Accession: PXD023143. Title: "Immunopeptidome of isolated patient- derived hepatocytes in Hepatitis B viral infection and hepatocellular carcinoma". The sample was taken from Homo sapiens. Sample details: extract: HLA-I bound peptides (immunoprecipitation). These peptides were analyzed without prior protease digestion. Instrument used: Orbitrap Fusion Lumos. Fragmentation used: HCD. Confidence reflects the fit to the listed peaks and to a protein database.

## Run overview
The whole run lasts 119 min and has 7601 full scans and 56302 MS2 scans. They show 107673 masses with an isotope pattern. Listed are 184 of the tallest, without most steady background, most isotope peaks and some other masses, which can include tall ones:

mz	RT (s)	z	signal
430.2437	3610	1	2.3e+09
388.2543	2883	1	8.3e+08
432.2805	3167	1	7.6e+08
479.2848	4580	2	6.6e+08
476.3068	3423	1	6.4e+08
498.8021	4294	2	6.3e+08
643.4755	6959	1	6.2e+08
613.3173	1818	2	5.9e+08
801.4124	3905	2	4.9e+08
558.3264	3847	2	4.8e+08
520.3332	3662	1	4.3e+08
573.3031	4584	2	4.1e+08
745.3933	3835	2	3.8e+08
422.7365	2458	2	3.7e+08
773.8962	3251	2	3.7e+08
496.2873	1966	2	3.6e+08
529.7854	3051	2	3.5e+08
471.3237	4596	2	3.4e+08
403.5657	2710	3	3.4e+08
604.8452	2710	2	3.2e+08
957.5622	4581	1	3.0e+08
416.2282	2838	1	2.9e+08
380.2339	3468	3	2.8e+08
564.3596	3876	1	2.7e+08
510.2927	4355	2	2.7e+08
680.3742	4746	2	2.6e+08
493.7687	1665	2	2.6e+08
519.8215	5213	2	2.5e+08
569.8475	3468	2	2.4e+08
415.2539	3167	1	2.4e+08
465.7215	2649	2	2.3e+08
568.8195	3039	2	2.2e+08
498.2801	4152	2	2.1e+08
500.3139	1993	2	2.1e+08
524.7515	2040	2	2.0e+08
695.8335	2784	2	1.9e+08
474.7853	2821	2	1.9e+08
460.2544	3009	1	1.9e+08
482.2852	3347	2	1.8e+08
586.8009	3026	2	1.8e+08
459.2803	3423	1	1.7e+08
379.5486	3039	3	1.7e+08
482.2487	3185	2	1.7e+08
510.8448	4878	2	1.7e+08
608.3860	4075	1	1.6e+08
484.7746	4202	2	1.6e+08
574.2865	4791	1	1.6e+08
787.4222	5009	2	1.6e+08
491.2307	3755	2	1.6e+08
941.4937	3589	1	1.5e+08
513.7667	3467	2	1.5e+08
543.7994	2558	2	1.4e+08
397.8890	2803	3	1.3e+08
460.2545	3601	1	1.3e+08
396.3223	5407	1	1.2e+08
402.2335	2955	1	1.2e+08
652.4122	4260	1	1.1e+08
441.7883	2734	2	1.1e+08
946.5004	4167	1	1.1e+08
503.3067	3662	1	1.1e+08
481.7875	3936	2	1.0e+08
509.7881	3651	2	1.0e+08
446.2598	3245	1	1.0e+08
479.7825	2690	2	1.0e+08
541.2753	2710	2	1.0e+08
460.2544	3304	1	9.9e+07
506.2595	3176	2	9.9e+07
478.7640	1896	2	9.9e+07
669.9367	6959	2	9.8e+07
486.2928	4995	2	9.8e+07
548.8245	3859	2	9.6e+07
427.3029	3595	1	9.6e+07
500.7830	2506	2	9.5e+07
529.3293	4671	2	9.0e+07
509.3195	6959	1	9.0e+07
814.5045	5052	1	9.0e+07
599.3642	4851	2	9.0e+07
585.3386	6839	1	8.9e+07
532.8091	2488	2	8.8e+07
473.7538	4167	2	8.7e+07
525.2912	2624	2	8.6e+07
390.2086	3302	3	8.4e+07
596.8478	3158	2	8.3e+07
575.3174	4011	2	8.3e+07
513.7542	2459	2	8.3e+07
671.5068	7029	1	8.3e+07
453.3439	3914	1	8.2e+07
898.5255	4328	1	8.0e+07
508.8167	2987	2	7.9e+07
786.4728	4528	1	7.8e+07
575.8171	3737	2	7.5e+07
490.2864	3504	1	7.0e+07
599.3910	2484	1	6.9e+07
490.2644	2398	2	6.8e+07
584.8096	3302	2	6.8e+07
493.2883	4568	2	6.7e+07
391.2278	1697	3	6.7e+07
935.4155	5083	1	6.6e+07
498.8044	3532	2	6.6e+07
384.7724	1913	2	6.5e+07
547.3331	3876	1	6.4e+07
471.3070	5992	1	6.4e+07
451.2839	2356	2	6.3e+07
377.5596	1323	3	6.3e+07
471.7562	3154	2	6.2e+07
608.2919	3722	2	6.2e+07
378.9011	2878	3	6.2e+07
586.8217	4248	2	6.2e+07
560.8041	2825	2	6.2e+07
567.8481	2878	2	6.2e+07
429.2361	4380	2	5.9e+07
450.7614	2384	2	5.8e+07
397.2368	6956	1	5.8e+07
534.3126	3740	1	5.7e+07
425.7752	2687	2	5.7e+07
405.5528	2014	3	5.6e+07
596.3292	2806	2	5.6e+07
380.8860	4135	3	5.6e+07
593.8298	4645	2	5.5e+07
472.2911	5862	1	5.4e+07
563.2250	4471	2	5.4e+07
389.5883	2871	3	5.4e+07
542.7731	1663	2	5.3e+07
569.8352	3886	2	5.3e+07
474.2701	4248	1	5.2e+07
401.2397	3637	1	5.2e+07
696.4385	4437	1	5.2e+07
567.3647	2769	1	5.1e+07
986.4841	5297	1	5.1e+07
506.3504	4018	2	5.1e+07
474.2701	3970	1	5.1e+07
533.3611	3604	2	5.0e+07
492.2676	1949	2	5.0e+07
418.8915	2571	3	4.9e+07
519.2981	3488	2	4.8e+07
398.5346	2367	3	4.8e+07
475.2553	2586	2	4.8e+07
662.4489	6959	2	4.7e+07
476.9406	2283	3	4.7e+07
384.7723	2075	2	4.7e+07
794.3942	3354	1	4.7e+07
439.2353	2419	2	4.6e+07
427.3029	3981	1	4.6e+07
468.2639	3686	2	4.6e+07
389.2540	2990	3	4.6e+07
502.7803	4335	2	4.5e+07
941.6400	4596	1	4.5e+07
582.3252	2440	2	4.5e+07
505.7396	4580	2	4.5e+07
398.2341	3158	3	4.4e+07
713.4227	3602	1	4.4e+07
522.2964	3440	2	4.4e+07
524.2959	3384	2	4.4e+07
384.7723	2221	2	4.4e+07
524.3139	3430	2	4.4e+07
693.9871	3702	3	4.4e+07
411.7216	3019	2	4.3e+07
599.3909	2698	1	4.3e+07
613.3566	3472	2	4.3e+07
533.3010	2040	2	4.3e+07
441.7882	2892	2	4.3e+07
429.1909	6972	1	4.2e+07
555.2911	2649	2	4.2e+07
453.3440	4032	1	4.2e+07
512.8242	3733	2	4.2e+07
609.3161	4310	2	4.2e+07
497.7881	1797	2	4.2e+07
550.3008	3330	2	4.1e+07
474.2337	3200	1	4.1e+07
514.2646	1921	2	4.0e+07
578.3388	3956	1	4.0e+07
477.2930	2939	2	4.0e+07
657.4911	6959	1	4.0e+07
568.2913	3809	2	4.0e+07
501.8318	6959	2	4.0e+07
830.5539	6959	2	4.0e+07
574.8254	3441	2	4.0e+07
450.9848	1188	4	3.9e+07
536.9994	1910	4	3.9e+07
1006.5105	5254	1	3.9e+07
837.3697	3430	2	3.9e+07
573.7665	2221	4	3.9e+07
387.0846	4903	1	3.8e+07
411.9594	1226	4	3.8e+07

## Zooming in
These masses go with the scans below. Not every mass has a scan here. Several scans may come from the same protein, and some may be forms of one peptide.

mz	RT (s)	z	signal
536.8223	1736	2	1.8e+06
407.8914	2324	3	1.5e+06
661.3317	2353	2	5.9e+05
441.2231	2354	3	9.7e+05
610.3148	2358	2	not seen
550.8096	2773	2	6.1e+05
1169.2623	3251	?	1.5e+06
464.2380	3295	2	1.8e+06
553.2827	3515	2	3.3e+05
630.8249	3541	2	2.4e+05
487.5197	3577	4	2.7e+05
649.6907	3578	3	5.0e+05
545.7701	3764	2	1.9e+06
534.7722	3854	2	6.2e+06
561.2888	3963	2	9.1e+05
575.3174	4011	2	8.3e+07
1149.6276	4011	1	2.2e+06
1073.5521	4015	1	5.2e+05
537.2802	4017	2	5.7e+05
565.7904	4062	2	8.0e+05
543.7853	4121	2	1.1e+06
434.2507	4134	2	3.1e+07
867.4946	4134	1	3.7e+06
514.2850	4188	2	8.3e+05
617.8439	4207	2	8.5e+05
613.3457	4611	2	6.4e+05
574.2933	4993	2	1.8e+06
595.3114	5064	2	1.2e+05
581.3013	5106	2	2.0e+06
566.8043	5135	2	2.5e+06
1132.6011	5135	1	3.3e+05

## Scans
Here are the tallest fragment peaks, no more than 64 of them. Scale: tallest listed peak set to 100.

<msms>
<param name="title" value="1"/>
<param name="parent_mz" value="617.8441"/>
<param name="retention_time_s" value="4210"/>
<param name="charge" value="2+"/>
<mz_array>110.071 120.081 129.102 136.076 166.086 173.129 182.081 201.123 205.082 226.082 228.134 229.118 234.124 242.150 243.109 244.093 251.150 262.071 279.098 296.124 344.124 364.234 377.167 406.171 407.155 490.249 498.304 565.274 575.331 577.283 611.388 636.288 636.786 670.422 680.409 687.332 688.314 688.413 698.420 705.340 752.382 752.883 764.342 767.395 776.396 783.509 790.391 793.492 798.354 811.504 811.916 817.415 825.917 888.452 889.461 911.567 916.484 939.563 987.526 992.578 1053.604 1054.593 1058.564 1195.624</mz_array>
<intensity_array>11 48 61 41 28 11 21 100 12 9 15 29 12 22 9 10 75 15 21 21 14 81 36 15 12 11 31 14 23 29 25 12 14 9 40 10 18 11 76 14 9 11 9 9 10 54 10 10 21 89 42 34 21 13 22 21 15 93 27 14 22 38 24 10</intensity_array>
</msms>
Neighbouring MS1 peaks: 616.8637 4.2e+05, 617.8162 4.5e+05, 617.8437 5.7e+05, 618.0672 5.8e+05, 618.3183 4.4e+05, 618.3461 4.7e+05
Fragment ions:
939.563,b8
811.504,b7
698.420,b6
783.509,a7
136.076,Y immonium
680.409,b6-18
498.304,b4
611.388,b5
1053.604,b9
279.098,y2-17
296.124,y2
182.081,y1
911.567,a8
406.171,y3-18
407.155,y3-17
793.492,b7-18
670.422,a6
ID: RLIDLSIQNY
Assignment confidence: very high, 99%
Could also be: n/a

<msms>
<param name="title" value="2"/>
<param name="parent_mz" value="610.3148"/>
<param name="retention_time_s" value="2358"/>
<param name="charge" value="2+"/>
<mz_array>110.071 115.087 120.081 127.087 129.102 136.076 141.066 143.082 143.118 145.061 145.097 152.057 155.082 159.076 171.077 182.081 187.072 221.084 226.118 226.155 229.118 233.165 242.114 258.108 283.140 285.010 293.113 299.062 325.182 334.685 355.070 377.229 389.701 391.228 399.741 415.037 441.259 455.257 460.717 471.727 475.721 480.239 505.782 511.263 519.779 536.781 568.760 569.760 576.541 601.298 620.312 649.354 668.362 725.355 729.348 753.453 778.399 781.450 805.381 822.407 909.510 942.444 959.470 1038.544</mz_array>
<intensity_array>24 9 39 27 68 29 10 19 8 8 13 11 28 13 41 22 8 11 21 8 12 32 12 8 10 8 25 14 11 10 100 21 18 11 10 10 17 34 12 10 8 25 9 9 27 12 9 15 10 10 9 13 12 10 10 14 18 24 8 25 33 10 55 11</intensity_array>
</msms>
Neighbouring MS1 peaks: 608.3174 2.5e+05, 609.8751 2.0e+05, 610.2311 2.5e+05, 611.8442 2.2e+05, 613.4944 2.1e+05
Fragment ions:
959.470,y7
120.081,F immonium
455.257,b7(2+)
909.510,b7
233.165,a2
136.076,Y immonium
519.779,b8(2+)
822.407,y6
293.113,y2-18
480.239,y7(2+)
110.071,H immonium
781.450,b6
182.081,y1
753.453,a6
668.362,b5
536.781,y8(2+)
391.228,b6(2+)
1038.544,b8
942.444,y7-17
334.685,b5(2+)
471.727,y7-17(2+)
511.263,b8-17(2+)
805.381,y6-17
258.108,int(QE)
ID: FLHRNIQEY
Assignment confidence: very high, 99%
Could also be: n/a

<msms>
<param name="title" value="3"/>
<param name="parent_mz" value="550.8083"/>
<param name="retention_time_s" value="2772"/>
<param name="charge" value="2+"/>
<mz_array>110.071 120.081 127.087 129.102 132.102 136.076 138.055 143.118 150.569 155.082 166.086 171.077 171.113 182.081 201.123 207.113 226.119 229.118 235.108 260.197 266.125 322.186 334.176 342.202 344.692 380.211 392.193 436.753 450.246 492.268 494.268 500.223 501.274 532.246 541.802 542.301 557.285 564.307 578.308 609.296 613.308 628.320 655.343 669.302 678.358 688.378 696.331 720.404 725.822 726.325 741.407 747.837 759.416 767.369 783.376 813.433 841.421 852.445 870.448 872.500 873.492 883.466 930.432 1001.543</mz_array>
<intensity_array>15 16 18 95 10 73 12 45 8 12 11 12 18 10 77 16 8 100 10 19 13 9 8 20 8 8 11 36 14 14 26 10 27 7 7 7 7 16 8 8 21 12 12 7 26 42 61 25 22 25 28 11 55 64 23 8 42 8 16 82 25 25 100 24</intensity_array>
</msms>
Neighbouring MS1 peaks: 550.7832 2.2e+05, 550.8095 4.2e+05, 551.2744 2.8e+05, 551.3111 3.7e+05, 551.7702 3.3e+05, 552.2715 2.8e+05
Fragment ions:
229.118,b2
872.500,y7
201.123,a2
136.076,Y immonium
759.416,y6
688.378,y5
841.421,b7
436.753,y7(2+)
501.274,y8(2+)
678.358,b6
1001.543,y8
342.202,b3
260.197,y2
110.071,H immonium
492.268,y8-18(2+)
450.246,int(LAHQ)
266.125,int(HQ)
132.102,y1
500.223,int(AHQY)
322.186,int(LAH)
344.692,y5(2+)
380.211,y6(2+)
542.301,precursor-17(2+)
541.802,precursor-18(2+)
557.285,int(HQYK)
ID: VELAHQYKL
Assignment confidence: very high, 99%
Could also be: n/a

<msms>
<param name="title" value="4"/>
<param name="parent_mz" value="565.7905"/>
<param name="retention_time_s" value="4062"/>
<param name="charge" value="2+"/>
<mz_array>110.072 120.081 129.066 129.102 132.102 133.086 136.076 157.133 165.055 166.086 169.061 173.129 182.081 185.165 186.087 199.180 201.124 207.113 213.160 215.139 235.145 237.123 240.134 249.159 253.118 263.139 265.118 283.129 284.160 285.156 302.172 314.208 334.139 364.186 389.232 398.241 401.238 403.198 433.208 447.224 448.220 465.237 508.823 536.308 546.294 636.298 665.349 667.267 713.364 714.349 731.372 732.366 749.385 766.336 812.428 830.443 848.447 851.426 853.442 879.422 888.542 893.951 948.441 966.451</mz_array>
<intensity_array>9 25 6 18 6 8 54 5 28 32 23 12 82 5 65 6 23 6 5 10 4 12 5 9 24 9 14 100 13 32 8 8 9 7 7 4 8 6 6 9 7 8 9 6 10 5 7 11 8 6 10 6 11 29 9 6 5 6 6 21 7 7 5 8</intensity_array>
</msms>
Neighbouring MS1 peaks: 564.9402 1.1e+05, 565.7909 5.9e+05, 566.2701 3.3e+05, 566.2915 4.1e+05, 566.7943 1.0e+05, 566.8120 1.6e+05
Fragment ions:
283.129,y2
182.081,y1
186.087,b2
136.076,Y immonium
285.156,b3
169.061,b2-17
201.124,int(VT)
265.118,y2-18
284.160,int(STL-18)
173.129,int(VT-28)
749.385,b7
215.139,int(TL)
731.372,b7-18
263.139,int(VY)
465.237,int(YSTL)
401.238,int(STLV)
314.208,int(TLV)
302.172,int(STL)
665.349,y6-18
448.220,b4
364.186,y3-18
830.443,b8-18
213.160,int(LV)
185.165,int(LV-28)
636.298,b6
848.447,b8
235.145,int(VY-28)
ID: GQVYSTLVTY
Assignment confidence: very high, 99%
Could also be: n/a

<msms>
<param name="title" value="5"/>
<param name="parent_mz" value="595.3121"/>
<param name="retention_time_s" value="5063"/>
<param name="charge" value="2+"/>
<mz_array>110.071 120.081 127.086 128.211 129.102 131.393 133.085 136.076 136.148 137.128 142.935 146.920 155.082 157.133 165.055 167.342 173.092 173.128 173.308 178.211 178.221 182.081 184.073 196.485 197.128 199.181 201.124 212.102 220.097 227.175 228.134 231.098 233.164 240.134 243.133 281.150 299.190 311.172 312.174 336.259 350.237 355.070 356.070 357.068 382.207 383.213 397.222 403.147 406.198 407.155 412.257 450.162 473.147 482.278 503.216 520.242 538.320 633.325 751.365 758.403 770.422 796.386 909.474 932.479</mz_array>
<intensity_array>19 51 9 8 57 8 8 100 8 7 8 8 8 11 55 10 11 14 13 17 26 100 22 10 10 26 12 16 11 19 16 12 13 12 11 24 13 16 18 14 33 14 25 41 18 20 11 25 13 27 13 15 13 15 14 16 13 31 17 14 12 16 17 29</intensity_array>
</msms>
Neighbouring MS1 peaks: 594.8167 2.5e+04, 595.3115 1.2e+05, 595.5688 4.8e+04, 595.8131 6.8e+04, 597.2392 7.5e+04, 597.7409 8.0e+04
Fragment ions:
182.081,y1
136.076,Y immonium
633.325,b5
407.155,int(YNE)
199.181,a2
281.150,y2
227.175,b2
909.474,b7
520.242,int(LYNE)
796.386,b6
406.198,int(EYI)
ID: LLYNEYIVY
Assignment confidence: high, 90%
Could also be: n/a

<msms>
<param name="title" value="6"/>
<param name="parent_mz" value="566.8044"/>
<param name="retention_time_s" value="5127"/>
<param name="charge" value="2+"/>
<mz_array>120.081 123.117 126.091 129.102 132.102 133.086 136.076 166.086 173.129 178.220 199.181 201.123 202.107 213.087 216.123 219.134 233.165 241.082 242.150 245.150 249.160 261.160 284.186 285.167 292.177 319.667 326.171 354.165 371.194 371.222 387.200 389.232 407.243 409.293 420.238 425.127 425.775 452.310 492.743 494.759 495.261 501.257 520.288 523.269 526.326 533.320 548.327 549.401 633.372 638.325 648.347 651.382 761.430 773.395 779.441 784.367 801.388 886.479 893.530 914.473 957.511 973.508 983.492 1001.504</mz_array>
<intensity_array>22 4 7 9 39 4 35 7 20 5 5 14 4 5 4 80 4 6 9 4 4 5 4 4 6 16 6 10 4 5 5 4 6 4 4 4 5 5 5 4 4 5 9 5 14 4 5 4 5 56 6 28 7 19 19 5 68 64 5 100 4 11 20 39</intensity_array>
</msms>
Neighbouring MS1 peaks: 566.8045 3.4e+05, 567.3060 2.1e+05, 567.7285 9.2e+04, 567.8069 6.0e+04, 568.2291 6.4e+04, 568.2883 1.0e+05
Fragment ions:
914.473,b7
219.134,y2
801.388,b6
886.479,a7
638.325,b5
1001.504,b8
132.102,y1
136.076,Y immonium
651.382,y5
983.492,b8-18
773.395,a6
779.441,y6
319.667,b5(2+)
201.123,y2-18
973.508,a8
354.165,b3
520.288,int(RYLS)
242.150,int(LQ)
761.430,y6-18
241.082,b2
326.171,a3
213.087,a2
633.372,y5-18
784.367,b6-17
492.743,b8-17(2+)
501.257,b8(2+)
285.167,int(QR)
371.194,int(ELQ)
ID: [Gln->pyro-Glu]-QELQRYLSL
Assignment confidence: very high, 99%
Could also be: n/a

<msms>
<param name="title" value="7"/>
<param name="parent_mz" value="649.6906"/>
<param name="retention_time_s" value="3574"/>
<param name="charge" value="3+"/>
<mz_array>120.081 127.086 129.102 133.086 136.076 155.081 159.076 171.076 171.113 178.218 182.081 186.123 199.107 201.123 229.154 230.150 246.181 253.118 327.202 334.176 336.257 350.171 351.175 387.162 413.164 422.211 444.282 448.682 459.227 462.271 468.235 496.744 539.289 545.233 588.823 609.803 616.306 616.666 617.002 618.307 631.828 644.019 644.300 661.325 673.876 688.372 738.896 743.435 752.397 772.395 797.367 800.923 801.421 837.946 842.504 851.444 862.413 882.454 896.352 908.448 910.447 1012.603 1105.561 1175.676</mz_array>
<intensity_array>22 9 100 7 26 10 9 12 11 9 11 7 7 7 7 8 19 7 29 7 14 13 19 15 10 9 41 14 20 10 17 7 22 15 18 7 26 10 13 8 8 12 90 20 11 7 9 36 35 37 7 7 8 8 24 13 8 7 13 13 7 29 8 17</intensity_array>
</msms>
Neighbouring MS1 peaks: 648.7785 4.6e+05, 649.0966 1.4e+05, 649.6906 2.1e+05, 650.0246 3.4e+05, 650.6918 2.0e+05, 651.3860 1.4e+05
Fragment ions:
644.300,b6
444.282,y4
772.395,b7
743.435,y7
752.397,b14(2+)
327.202,int(PTK)
1012.603,y10
616.306,a6
136.076,Y immonium
842.504,y8
459.227,b8-18(2+)
246.181,y2
468.235,b8(2+)
1175.676,y11
545.233,b5
387.162,b3
851.444,b16(2+)
644.019,precursor-17(3+)
171.113,int(GL)
462.271,int(KYGL)
159.076,int(TG)
801.421,b15(2+)+i
1105.561,b10
230.150,int(TK)
229.154,y2-17
334.176,int(YGL)
496.744,b9(2+)
199.107,int(PT)
800.923,b15(2+)
ID: RDDTGVKYGLVGLEPTKV
Assignment confidence: very high, 99%
Could also be: n/a

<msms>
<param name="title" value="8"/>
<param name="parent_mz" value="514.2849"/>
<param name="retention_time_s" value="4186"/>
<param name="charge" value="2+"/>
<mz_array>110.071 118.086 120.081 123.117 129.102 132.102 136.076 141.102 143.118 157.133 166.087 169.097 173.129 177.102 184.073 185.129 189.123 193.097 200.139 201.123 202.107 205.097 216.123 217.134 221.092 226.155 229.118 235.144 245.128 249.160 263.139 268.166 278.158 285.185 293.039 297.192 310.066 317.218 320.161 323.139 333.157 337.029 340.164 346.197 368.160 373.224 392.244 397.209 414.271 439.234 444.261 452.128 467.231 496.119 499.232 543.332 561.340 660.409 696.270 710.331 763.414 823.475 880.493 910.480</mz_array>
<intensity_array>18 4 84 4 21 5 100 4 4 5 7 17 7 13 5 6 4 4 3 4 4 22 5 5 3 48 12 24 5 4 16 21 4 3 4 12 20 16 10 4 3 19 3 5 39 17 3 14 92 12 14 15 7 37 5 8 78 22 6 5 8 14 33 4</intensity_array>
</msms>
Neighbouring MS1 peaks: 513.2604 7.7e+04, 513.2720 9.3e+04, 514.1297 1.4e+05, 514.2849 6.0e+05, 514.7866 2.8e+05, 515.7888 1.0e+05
Fragment ions:
136.076,Y immonium
414.271,y4
120.081,F immonium
561.340,y5
226.155,int(PK)
368.160,b3
880.493,y8
235.144,int(YV-28)
205.097,b2
660.409,y6
373.224,int(FPK)
317.218,y3
263.139,int(YV)
444.261,int(FPKA)
823.475,y7
177.102,a2
439.234,a4
297.192,int(PKA)
320.161,int(GYV)
467.231,b4
245.128,int(FP)
217.134,int(FP-28)
118.086,y1
189.123,y2
193.097,int(GY-28)
910.480,b8
221.092,int(GY)
200.139,int(KA)
340.164,a3
ID: FGYVFPKAV
Assignment confidence: very high, 99%
Could also be: n/a

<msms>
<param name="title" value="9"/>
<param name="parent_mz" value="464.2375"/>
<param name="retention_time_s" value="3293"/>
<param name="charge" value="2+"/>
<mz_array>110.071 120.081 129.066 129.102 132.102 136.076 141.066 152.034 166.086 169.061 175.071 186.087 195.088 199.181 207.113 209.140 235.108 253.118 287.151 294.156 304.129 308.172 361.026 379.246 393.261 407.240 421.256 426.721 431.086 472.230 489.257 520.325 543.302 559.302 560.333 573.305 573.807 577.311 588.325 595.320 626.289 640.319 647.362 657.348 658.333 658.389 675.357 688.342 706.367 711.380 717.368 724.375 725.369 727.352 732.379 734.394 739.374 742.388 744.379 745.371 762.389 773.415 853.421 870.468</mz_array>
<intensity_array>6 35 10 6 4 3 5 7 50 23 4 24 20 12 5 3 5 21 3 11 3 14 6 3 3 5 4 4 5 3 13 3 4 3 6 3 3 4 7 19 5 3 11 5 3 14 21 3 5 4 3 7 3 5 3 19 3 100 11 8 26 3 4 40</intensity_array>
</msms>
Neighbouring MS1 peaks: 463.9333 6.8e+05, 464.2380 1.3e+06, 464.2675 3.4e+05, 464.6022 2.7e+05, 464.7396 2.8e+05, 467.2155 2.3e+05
Fragment ions:
742.388,y6
166.086,y1
120.081,F immonium
762.389,b7
186.087,b2
169.061,b2-17
253.118,y2
675.357,b6
595.320,y5
734.394,a7
489.257,b4
647.362,a6
744.379,b7-18
588.325,b5
724.375,y6-18
560.333,a5
235.108,y2-18
657.348,b6-18
853.421,y7-17
175.071,int(SS)
426.721,y7-18(2+)
577.311,y5-18
472.230,b4-17
725.369,y6-17
658.333,b6-17
ID: GQFRVSSF
Assignment confidence: very high, 99%
Could also be: n/a

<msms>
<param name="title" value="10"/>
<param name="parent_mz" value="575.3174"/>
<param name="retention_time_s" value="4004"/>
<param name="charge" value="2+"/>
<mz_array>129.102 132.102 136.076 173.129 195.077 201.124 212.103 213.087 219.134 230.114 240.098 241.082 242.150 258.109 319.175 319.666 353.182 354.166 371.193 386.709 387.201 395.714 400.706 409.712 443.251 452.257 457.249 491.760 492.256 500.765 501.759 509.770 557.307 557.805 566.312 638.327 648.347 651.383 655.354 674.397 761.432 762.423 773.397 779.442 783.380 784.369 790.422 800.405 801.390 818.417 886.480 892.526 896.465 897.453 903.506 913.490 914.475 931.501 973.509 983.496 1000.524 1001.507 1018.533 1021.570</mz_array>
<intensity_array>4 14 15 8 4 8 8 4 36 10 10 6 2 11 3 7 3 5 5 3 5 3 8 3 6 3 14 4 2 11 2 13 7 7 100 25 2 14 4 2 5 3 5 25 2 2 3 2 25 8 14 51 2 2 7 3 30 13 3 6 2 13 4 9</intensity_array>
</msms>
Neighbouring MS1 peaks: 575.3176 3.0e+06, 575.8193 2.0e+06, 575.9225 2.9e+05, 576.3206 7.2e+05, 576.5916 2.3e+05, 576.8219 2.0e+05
Relative to scan 6, this peptide measures about 17.03 Da heavier. Shared peaks include scan 6's y1, y2, y5 and y6. Moved by the same mass: scan 6's b2 to 258.109, b3 to 371.193, b5 to 655.354, b6 to 818.417, b7 to 931.501.
Fragment ions:
566.312,precursor-18(2+)
892.526,y7
219.134,y2
914.475,b7-17
801.390,b6-17
779.442,y6
638.327,b5-17
136.076,Y immonium
132.102,y1
457.249,b7-18(2+)
651.383,y5
1001.507,b8-17
931.501,b7
509.770,b8(2+)
500.765,b8-18(2+)
258.109,b2
230.114,a2
240.098,b2-18
1021.570,y8
818.417,b6
400.706,b6-18(2+)
201.124,y2-18
903.506,a7
319.666,b5-17(2+)
241.082,b2-17
761.432,y6-18
354.166,b3-17
371.193,b3
1018.533,b8
655.354,b5
762.423,y6-17
353.182,b3-18
913.490,b7-18
319.175,b5-18(2+)
409.712,b6(2+)
790.422,a6
242.150,int(LQ)
1000.524,b8-18
800.405,b6-18
ID: QELQRYLSL
Assignment confidence: very high, 99%
Could also be: n/a

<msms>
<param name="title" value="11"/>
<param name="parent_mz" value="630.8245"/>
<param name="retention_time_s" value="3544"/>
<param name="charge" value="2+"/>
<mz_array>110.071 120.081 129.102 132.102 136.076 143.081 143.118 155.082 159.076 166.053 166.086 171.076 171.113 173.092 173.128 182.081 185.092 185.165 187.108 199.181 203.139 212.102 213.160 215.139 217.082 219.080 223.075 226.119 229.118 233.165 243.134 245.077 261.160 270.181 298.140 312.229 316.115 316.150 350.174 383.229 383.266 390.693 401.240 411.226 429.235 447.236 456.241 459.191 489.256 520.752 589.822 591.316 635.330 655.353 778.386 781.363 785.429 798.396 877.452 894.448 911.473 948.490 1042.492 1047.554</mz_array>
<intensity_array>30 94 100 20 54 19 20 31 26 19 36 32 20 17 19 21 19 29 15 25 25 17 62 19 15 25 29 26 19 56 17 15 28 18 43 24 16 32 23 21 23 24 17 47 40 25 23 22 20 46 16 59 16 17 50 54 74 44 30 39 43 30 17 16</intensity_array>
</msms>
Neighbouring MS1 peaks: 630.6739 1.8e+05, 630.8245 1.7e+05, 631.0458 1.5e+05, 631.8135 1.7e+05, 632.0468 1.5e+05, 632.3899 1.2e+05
Fragment ions:
136.076,Y immonium
781.363,b6-17
520.752,b8-18(2+)
798.396,b6
911.473,b7
894.448,b7-17
110.071,H immonium
203.139,y2
447.236,b7-18(2+)
390.693,b6-18(2+)
350.174,y3
456.241,b7(2+)
489.256,b4-18
132.102,y1
635.330,b5
ID: QQIHQYIM[Oxidation]AL
Assignment confidence: very high, 99%
Could also be: n/a

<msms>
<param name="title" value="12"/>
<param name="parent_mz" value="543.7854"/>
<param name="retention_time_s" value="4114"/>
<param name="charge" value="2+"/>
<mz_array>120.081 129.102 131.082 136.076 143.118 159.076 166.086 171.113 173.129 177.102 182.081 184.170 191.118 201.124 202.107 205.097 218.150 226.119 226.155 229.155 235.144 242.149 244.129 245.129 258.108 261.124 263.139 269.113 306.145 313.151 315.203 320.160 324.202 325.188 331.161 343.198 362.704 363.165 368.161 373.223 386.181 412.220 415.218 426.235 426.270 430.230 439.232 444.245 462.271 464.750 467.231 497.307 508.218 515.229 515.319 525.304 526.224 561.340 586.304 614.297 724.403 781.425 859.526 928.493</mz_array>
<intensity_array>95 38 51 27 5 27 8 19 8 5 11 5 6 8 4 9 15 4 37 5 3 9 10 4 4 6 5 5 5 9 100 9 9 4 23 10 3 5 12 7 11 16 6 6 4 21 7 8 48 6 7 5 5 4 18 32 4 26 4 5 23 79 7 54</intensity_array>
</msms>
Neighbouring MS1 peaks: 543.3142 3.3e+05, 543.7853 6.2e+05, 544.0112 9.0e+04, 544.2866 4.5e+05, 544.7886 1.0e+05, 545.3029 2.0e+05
Fragment ions:
315.203,y3
120.081,F immonium
781.425,y7
928.493,y8
131.082,a2
462.271,y4
226.155,int(PK)
159.076,b2
136.076,Y immonium
561.340,y5
724.403,y6
218.150,y2
368.161,int(FGY)
205.097,int(FG)
320.160,int(GYV)
201.124,y2-17
373.223,int(FPK)
467.231,int(FGYV)
464.750,y8(2+)
177.102,int(FG-28)
263.139,int(YV)
363.165,b4
508.218,b5-18
306.145,b3
245.129,int(FP)
235.144,int(YV-28)
362.704,y6(2+)
ID: SAFGYVFPKA
Assignment confidence: very high, 99%
Could also be: n/a

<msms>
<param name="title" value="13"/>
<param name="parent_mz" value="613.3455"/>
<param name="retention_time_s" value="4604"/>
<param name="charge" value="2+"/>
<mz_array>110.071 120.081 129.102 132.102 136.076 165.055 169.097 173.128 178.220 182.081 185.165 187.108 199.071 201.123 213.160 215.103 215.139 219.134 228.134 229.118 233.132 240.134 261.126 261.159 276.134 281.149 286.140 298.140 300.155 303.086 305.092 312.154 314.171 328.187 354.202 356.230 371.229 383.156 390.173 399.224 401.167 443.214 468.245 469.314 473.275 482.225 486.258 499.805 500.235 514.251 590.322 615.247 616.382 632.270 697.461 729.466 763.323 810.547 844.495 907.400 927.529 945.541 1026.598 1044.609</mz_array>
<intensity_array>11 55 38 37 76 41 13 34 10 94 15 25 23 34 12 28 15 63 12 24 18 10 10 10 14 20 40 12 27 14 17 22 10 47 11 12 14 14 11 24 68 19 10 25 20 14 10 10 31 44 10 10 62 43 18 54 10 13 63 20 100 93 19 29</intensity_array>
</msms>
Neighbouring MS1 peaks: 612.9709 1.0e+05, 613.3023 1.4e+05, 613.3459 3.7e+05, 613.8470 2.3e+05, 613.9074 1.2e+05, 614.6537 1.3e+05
Fragment ions:
927.529,b8-18
182.081,y1
945.541,b8
136.076,Y immonium
844.495,b7
616.382,b5
120.081,F immonium
729.466,b6
201.123,int(TV)
173.128,int(TV-28)
1044.609,b9
469.314,b4
229.118,int(LD)
473.275,b8(2+)
281.149,y2
1026.598,b9-18
185.165,int(VL-28)
213.160,int(VL)
228.134,int(QV)
356.230,b3
261.159,int(LF)
240.134,b2-17
ID: KQVLFLDTVY
Assignment confidence: very high, 99%
Could also be: n/a

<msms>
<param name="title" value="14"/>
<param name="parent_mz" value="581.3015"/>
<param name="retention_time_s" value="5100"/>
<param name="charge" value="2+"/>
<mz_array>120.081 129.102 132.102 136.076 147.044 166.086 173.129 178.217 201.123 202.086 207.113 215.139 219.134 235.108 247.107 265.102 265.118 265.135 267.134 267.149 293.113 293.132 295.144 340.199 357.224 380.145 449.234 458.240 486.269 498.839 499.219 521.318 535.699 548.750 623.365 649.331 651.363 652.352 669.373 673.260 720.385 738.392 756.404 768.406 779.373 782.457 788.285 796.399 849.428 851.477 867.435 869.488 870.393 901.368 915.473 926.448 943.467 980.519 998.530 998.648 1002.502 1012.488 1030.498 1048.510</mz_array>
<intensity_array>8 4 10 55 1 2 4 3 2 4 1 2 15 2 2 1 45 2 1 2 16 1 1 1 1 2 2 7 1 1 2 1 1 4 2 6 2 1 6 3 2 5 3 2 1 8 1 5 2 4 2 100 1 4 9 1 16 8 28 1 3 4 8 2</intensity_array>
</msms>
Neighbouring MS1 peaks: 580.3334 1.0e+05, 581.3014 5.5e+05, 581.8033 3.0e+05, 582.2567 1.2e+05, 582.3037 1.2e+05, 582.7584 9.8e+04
Fragment ions:
869.488,y7
136.076,Y immonium
265.118,a2
998.530,y8
293.113,b2
943.467,b7
219.134,y2
132.102,y1
915.473,a7
120.081,F immonium
980.519,y8-18
1030.498,b8
782.457,y6
669.373,y5
649.331,b5
796.399,b6
851.477,y7-18
1012.488,b8-18
1002.502,a8
768.406,a6
201.123,y2-18
380.145,b3
267.149,int(FF-28)
235.108,int(FS)
651.363,y5-18
357.224,int(SLR)
926.448,b7-17
295.144,int(FF)
207.113,int(FS-28)
779.373,b6-17
486.269,int(ESLR)
ID: YESLRFFSL
Assignment confidence: very high, 99%
Could also be: n/a

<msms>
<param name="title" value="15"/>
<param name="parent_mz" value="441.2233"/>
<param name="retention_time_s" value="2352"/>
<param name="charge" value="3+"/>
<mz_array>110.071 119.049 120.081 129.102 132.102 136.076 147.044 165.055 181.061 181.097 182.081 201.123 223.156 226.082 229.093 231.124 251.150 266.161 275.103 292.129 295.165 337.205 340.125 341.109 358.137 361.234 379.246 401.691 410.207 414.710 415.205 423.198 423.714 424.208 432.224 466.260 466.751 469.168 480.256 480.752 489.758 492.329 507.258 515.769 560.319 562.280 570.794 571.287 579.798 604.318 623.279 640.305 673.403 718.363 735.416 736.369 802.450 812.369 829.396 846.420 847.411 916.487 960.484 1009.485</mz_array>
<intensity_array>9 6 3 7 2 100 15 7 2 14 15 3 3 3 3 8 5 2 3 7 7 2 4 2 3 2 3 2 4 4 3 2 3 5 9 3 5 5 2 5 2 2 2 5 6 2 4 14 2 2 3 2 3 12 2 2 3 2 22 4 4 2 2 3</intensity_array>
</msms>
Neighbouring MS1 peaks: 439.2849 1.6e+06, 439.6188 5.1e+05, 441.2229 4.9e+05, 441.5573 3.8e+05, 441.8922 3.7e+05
Fragment ions:
136.076,Y immonium
182.081,y1
571.287,y9-17(2+)
110.071,H immonium
432.224,y3
292.129,b2
295.165,y2
560.319,y4
251.150,int(HI)
515.769,y8(2+)
570.794,b9(2+)
340.125,int(NNE-18)
379.246,int(IKH)
673.403,y5
275.103,b2-17
223.156,int(HI-28)
358.137,int(NNE)
1009.485,b8-18
802.450,y6
229.093,int(NN)
916.487,y7
492.329,int(IKHI)
562.280,b9-17(2+)
507.258,y8-17(2+)
579.798,y9(2+)
266.161,int(KH)
337.205,y5(2+)
ID: YQNNEIKHIY
Assignment confidence: very high, 99%
Could also be: n/a

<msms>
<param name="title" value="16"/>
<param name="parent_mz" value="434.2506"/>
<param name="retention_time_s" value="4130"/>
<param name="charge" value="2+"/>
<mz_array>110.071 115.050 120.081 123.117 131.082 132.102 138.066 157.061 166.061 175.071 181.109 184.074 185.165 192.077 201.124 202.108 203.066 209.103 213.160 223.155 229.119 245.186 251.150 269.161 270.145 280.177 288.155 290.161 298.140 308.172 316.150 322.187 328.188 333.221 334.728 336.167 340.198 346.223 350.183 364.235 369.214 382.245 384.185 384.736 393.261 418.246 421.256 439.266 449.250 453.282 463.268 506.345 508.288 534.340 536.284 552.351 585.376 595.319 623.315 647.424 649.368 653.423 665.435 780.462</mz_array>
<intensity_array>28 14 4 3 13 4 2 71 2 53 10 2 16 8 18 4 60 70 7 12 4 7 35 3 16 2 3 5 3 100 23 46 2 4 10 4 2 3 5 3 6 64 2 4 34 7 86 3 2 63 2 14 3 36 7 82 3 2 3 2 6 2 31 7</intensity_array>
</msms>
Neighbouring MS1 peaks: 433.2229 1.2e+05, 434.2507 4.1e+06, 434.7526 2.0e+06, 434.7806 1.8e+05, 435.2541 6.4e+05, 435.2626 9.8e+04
Fragment ions:
308.172,int(VAH)
421.256,int(IVAH)
552.351,y5
382.245,y3
453.282,y4
203.066,b2
175.071,a2
322.187,int(AHL)
665.435,y6
110.071,H immonium
316.150,b3
780.462,y7
245.186,y2
333.221,y6(2+)
132.102,y1
623.315,b6
288.155,a3
298.140,b3-18
364.235,y3-18
328.188,int(DIV)
595.319,a6
ID: SDIVAHLL
Assignment confidence: very high, 99%
Could also be: n/a

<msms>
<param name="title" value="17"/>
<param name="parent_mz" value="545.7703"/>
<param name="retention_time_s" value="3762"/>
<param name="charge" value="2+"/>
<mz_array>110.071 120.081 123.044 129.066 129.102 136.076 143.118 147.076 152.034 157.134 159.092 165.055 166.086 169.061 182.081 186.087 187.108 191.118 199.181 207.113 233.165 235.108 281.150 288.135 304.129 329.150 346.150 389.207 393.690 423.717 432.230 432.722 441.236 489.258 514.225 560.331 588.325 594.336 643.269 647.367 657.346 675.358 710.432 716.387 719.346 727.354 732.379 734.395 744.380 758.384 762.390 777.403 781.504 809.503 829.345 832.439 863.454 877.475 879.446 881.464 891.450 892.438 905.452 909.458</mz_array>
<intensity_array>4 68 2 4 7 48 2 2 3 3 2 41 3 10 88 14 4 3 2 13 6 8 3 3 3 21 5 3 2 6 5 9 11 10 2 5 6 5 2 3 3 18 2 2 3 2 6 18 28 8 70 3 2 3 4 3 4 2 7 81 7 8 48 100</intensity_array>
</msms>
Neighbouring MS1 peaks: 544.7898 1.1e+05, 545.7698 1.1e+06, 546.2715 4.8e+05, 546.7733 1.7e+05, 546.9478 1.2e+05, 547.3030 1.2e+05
Against scan 9, the neutral mass is about 163.07 Da heavier. Recurring here: that scan's b2, b4, b5, b6 and b7. Shifted by that mass: scan 9's y1 to 329.150 (y2 here), y5 to 758.384 (y6 here), y6 to 905.452 (y7 here).
Fragment ions:
909.458,b8
182.081,y1
881.464,a8
762.390,b7
120.081,F immonium
136.076,Y immonium
905.452,y7
744.380,b7-18
329.150,y2
734.395,a7
675.358,b6
186.087,b2
207.113,int(SF-28)
489.258,b4
169.061,b2-17
758.384,y6
235.108,int(SF)
892.438,b8-17
891.450,b8-18
588.325,b5
560.331,a5
187.108,int(VS)
647.367,a6
657.346,b6-18
ID: GQFRVSSFY
Assignment confidence: very high, 99%
Could also be: n/a

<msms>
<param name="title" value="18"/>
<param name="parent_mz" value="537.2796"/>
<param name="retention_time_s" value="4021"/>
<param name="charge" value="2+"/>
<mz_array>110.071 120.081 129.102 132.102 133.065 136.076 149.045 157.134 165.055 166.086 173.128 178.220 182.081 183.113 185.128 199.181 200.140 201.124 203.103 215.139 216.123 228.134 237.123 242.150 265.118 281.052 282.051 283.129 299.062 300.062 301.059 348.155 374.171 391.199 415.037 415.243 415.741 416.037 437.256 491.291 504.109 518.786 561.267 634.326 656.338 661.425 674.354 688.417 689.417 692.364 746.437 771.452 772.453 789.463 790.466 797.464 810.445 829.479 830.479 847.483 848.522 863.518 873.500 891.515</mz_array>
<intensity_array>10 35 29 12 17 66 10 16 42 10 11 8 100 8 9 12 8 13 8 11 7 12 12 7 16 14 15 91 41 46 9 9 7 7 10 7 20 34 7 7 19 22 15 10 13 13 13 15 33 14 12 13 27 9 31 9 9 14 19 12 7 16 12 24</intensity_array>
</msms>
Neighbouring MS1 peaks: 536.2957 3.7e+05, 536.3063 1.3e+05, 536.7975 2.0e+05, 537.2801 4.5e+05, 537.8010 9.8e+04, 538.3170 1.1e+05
Against scan 4, this peptide measures about 57.02 Da lighter. Shared peaks include scan 4's y1 and y2. Shifted by that mass: that scan's b3 to 228.134 (b2 here), b4 to 391.199 (b3 here), b7 to 692.364 (b6 here).
Fragment ions:
182.081,y1
283.129,y2
136.076,Y immonium
265.118,y2-18
561.267,b5-18
692.364,b6
674.354,b6-18
228.134,b2
200.140,a2
374.171,b3-17
391.199,b3
ID: QVYSTLVTY
Assignment confidence: very high, 99%
Could also be: n/a

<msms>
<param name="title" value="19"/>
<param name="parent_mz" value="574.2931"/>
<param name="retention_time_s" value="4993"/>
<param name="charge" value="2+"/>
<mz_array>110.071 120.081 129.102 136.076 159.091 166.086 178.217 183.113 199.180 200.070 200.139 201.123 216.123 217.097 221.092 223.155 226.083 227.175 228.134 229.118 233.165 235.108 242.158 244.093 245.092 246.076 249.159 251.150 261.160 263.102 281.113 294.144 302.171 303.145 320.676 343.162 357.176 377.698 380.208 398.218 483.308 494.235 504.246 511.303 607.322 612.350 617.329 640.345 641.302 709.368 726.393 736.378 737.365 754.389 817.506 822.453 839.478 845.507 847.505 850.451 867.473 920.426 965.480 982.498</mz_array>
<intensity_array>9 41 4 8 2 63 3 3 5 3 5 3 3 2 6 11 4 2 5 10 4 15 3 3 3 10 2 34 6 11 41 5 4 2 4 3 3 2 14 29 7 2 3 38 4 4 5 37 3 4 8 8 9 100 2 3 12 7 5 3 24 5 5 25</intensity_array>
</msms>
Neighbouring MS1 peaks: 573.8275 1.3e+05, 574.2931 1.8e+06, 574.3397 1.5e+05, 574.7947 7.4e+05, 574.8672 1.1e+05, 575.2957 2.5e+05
Fragment ions:
754.389,b6
166.086,y1
120.081,F immonium
281.113,y2
511.303,b4
640.345,b5
251.150,b2
398.218,b3
982.498,b8
867.473,b7
380.208,b3-18
839.478,a7
263.102,y2-18
223.155,a2
229.118,int(ID)
737.365,b6-17
110.071,H immonium
726.393,a6
736.378,b6-18
483.308,a4
261.160,int(LF)
200.139,int(NI-28)
965.480,b8-17
228.134,int(NI)
612.350,a5
320.676,b5(2+)
233.165,int(LF-28)
226.083,int(EN-18)
504.246,int(FIEN)
343.162,int(NID)
357.176,int(IEN)
244.093,int(EN)
850.451,b7-17
201.123,int(ID-28)
377.698,b6(2+)
ID: HLFIENIDF
Assignment confidence: very high, 99%
Could also be: n/a

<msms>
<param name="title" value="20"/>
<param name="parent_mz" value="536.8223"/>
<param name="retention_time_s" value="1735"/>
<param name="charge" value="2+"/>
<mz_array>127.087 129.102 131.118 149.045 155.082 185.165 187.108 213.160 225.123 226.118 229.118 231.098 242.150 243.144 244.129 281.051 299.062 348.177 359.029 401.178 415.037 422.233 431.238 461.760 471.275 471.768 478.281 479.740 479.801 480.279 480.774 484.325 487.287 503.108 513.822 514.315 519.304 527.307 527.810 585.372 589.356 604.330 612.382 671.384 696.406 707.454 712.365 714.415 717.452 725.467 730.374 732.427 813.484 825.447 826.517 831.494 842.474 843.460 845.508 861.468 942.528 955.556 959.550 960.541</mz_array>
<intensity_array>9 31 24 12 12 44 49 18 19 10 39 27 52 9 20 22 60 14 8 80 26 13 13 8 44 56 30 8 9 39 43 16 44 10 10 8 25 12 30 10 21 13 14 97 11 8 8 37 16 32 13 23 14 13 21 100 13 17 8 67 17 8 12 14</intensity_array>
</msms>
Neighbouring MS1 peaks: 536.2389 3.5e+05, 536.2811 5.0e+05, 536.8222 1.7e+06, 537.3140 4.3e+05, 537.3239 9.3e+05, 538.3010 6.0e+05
Fragment ions:
831.494,y7
471.768,y8-17(2+)
242.150,b2
471.275,y8-18(2+)
229.118,y2-18
480.279,y8(2+)
725.467,b6
478.281,b8(2+)
826.517,b7
589.356,y5
225.123,b2-17
942.528,y8-17
717.452,y6
484.325,int(NKKI)
348.177,y3
813.484,y7-18
612.382,b5
959.550,y8
707.454,b6-18
955.556,b8
ID: IQNKKITEV
Assignment confidence: very high, 99%
Could also be: n/a

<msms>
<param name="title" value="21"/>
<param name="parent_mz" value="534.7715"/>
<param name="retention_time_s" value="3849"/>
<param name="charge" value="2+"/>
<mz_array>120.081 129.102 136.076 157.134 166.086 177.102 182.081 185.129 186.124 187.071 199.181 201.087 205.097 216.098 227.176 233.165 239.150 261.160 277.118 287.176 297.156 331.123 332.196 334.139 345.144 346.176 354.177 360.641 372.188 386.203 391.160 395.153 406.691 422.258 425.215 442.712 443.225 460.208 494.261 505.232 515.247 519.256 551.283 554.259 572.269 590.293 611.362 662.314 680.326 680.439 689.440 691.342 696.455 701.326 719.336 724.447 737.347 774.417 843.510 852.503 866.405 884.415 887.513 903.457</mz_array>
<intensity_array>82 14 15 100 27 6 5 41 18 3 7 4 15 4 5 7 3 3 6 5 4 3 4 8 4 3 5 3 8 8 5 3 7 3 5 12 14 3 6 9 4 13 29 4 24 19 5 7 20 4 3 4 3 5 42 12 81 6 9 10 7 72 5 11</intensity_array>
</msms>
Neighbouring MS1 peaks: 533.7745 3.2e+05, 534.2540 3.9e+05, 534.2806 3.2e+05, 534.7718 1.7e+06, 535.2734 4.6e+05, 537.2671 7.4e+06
Fragment ions:
157.134,a2
120.081,F immonium
737.347,y7
884.415,y8
719.336,y7-18
185.129,b2
551.283,y5
166.086,y1
680.326,y6
186.124,int(GK)
205.097,int(FG)
443.225,b9-18(2+)
442.712,y8(2+)
903.457,b9
386.203,int(EGKA)
334.139,int(FGE)
372.188,int(GEGK)
233.165,int(LF-28)
866.405,y8-18
662.314,y6-18
774.417,b8
494.261,y4
177.102,int(FG-28)
277.118,y2-18
391.160,int(FGEG)
201.087,int(AE)
332.196,b3
261.160,int(LF)
187.071,int(GE)
ID: ALFGEGKAEF
Assignment confidence: very high, 99%
Could also be: n/a

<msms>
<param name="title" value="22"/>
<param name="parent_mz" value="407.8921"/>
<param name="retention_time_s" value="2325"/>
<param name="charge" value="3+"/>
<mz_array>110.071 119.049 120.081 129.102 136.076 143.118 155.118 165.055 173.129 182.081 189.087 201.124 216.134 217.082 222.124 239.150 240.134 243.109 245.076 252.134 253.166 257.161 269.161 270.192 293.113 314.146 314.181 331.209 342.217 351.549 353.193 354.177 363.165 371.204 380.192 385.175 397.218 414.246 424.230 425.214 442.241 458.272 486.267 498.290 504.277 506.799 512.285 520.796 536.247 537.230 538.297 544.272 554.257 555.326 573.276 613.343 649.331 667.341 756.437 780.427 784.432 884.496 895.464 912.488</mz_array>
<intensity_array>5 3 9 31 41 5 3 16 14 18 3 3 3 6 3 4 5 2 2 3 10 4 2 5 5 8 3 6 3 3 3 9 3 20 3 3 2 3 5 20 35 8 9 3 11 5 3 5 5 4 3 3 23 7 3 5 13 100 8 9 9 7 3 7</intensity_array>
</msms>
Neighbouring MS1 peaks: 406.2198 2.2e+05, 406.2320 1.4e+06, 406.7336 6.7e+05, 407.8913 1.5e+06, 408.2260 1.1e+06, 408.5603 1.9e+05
Fragment ions:
667.341,y5
136.076,Y immonium
442.241,b4
554.257,y4
425.214,b4-17
371.204,b3
182.081,y1
649.331,y5-18
120.081,b2-18(2+)
354.177,b3-17
780.427,y6
486.267,int(LRSE)
314.146,int(QNA)
555.326,b5
217.082,int(SE)
424.230,b4-18
240.134,b2-17
520.796,b9(2+)
270.192,int(LR)
536.247,y4-18
293.113,y2-18
257.161,b2
239.150,b2-18
537.230,y4-17
189.087,int(SE-28)
353.193,b3-18
414.246,a4
538.297,b5-17
512.285,b9-17(2+)
243.109,int(QN)
269.161,b5-18(2+)
ID: KQNALLRSEY
Assignment confidence: very high, 99%
Could also be: n/a

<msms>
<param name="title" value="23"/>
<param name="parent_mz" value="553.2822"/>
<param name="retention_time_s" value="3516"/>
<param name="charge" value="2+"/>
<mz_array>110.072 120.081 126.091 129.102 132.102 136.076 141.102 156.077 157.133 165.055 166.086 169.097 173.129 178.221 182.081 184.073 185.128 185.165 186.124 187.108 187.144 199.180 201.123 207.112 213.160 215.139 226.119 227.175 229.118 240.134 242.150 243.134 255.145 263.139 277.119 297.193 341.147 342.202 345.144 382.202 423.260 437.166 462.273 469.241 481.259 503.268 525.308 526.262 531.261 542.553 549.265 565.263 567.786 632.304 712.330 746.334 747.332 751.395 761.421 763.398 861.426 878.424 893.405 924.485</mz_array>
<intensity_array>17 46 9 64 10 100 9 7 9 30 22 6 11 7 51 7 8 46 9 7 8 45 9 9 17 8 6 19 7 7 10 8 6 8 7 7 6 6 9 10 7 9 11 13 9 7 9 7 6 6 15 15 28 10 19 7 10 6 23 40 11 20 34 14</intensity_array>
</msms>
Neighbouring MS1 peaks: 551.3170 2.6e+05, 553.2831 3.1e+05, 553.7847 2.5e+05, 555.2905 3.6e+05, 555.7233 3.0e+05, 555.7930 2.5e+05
Fragment ions:
136.076,Y immonium
182.081,y1
185.165,a2
120.081,F immonium
893.405,y7
761.421,b7
213.160,b2
924.485,b8
462.273,int(VFKS)
345.144,y2
437.166,int(SDAY)
746.334,y6
ID: LVFKSDAYY
Assignment confidence: very high, 98%
Could also be: n/a

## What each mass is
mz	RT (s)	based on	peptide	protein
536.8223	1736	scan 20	IQNKKITEV	APOB
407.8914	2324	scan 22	KQNALLRSEY	APOB
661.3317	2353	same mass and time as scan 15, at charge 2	YQNNEIKHIY	APOB
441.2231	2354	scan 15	YQNNEIKHIY	APOB
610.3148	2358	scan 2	FLHRNIQEY	APOB
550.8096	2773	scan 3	VELAHQYKL	APOB
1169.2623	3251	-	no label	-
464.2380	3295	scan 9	GQFRVSSF	APOB
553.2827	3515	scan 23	LVFKSDAYY	PARP1
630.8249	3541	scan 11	QQIHQYIM[Oxidation]AL	APOB
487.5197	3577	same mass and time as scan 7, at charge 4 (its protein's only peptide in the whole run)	RDDTGVKYGLVGLEPTKV	SPRYD4 (rests on one peptide)
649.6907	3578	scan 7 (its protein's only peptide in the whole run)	RDDTGVKYGLVGLEPTKV	SPRYD4 (rests on one peptide)
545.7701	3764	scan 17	GQFRVSSFY	APOB
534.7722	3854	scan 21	ALFGEGKAEF	APOB
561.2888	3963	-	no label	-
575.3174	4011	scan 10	QELQRYLSL	APOB
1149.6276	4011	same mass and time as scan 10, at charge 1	QELQRYLSL	APOB
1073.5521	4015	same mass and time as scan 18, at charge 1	QVYSTLVTY	APOB
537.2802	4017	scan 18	QVYSTLVTY	APOB
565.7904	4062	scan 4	GQVYSTLVTY	APOB
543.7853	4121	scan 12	SAFGYVFPKA	APOB
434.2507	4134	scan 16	SDIVAHLL	APOB
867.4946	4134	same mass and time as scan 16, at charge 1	SDIVAHLL	APOB
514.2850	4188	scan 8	FGYVFPKAV	APOB
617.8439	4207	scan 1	RLIDLSIQNY	APOB
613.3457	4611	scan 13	KQVLFLDTVY	APOB
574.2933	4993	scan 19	HLFIENIDF	APOB
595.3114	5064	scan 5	LLYNEYIVY	PARP1
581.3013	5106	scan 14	YESLRFFSL	APOB
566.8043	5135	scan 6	[Gln->pyro-Glu]-QELQRYLSL	APOB
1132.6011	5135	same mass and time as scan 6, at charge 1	[Gln->pyro-Glu]-QELQRYLSL	APOB

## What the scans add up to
- Scans 1, 2, 3, 4, 6, 8, 9, 10, 11, 12, 13, 14, 15, 16, 17, 18, 19, 20, 21 and 22: 19 peptides of Apolipoprotein B-100 (APOB, P04114). These scans cover residues 174-183, 1096-1104, 1488-1496, 1593-1602, 1606-1614, 1831-1840, 2230-2238, 2362-2370, 2530-2538, 2540-2549, 3008-3017, 3268-3278, 3360-3367, 4375-4384, 4443-4451 and 4519-4528 of its 4563 residues.
- Scans 5 and 23: 2 peptides of Poly [ADP-ribose] polymerase 1 (PARP1, P09874). These scans cover residues 302-310 and 984-992 of its 1014 residues.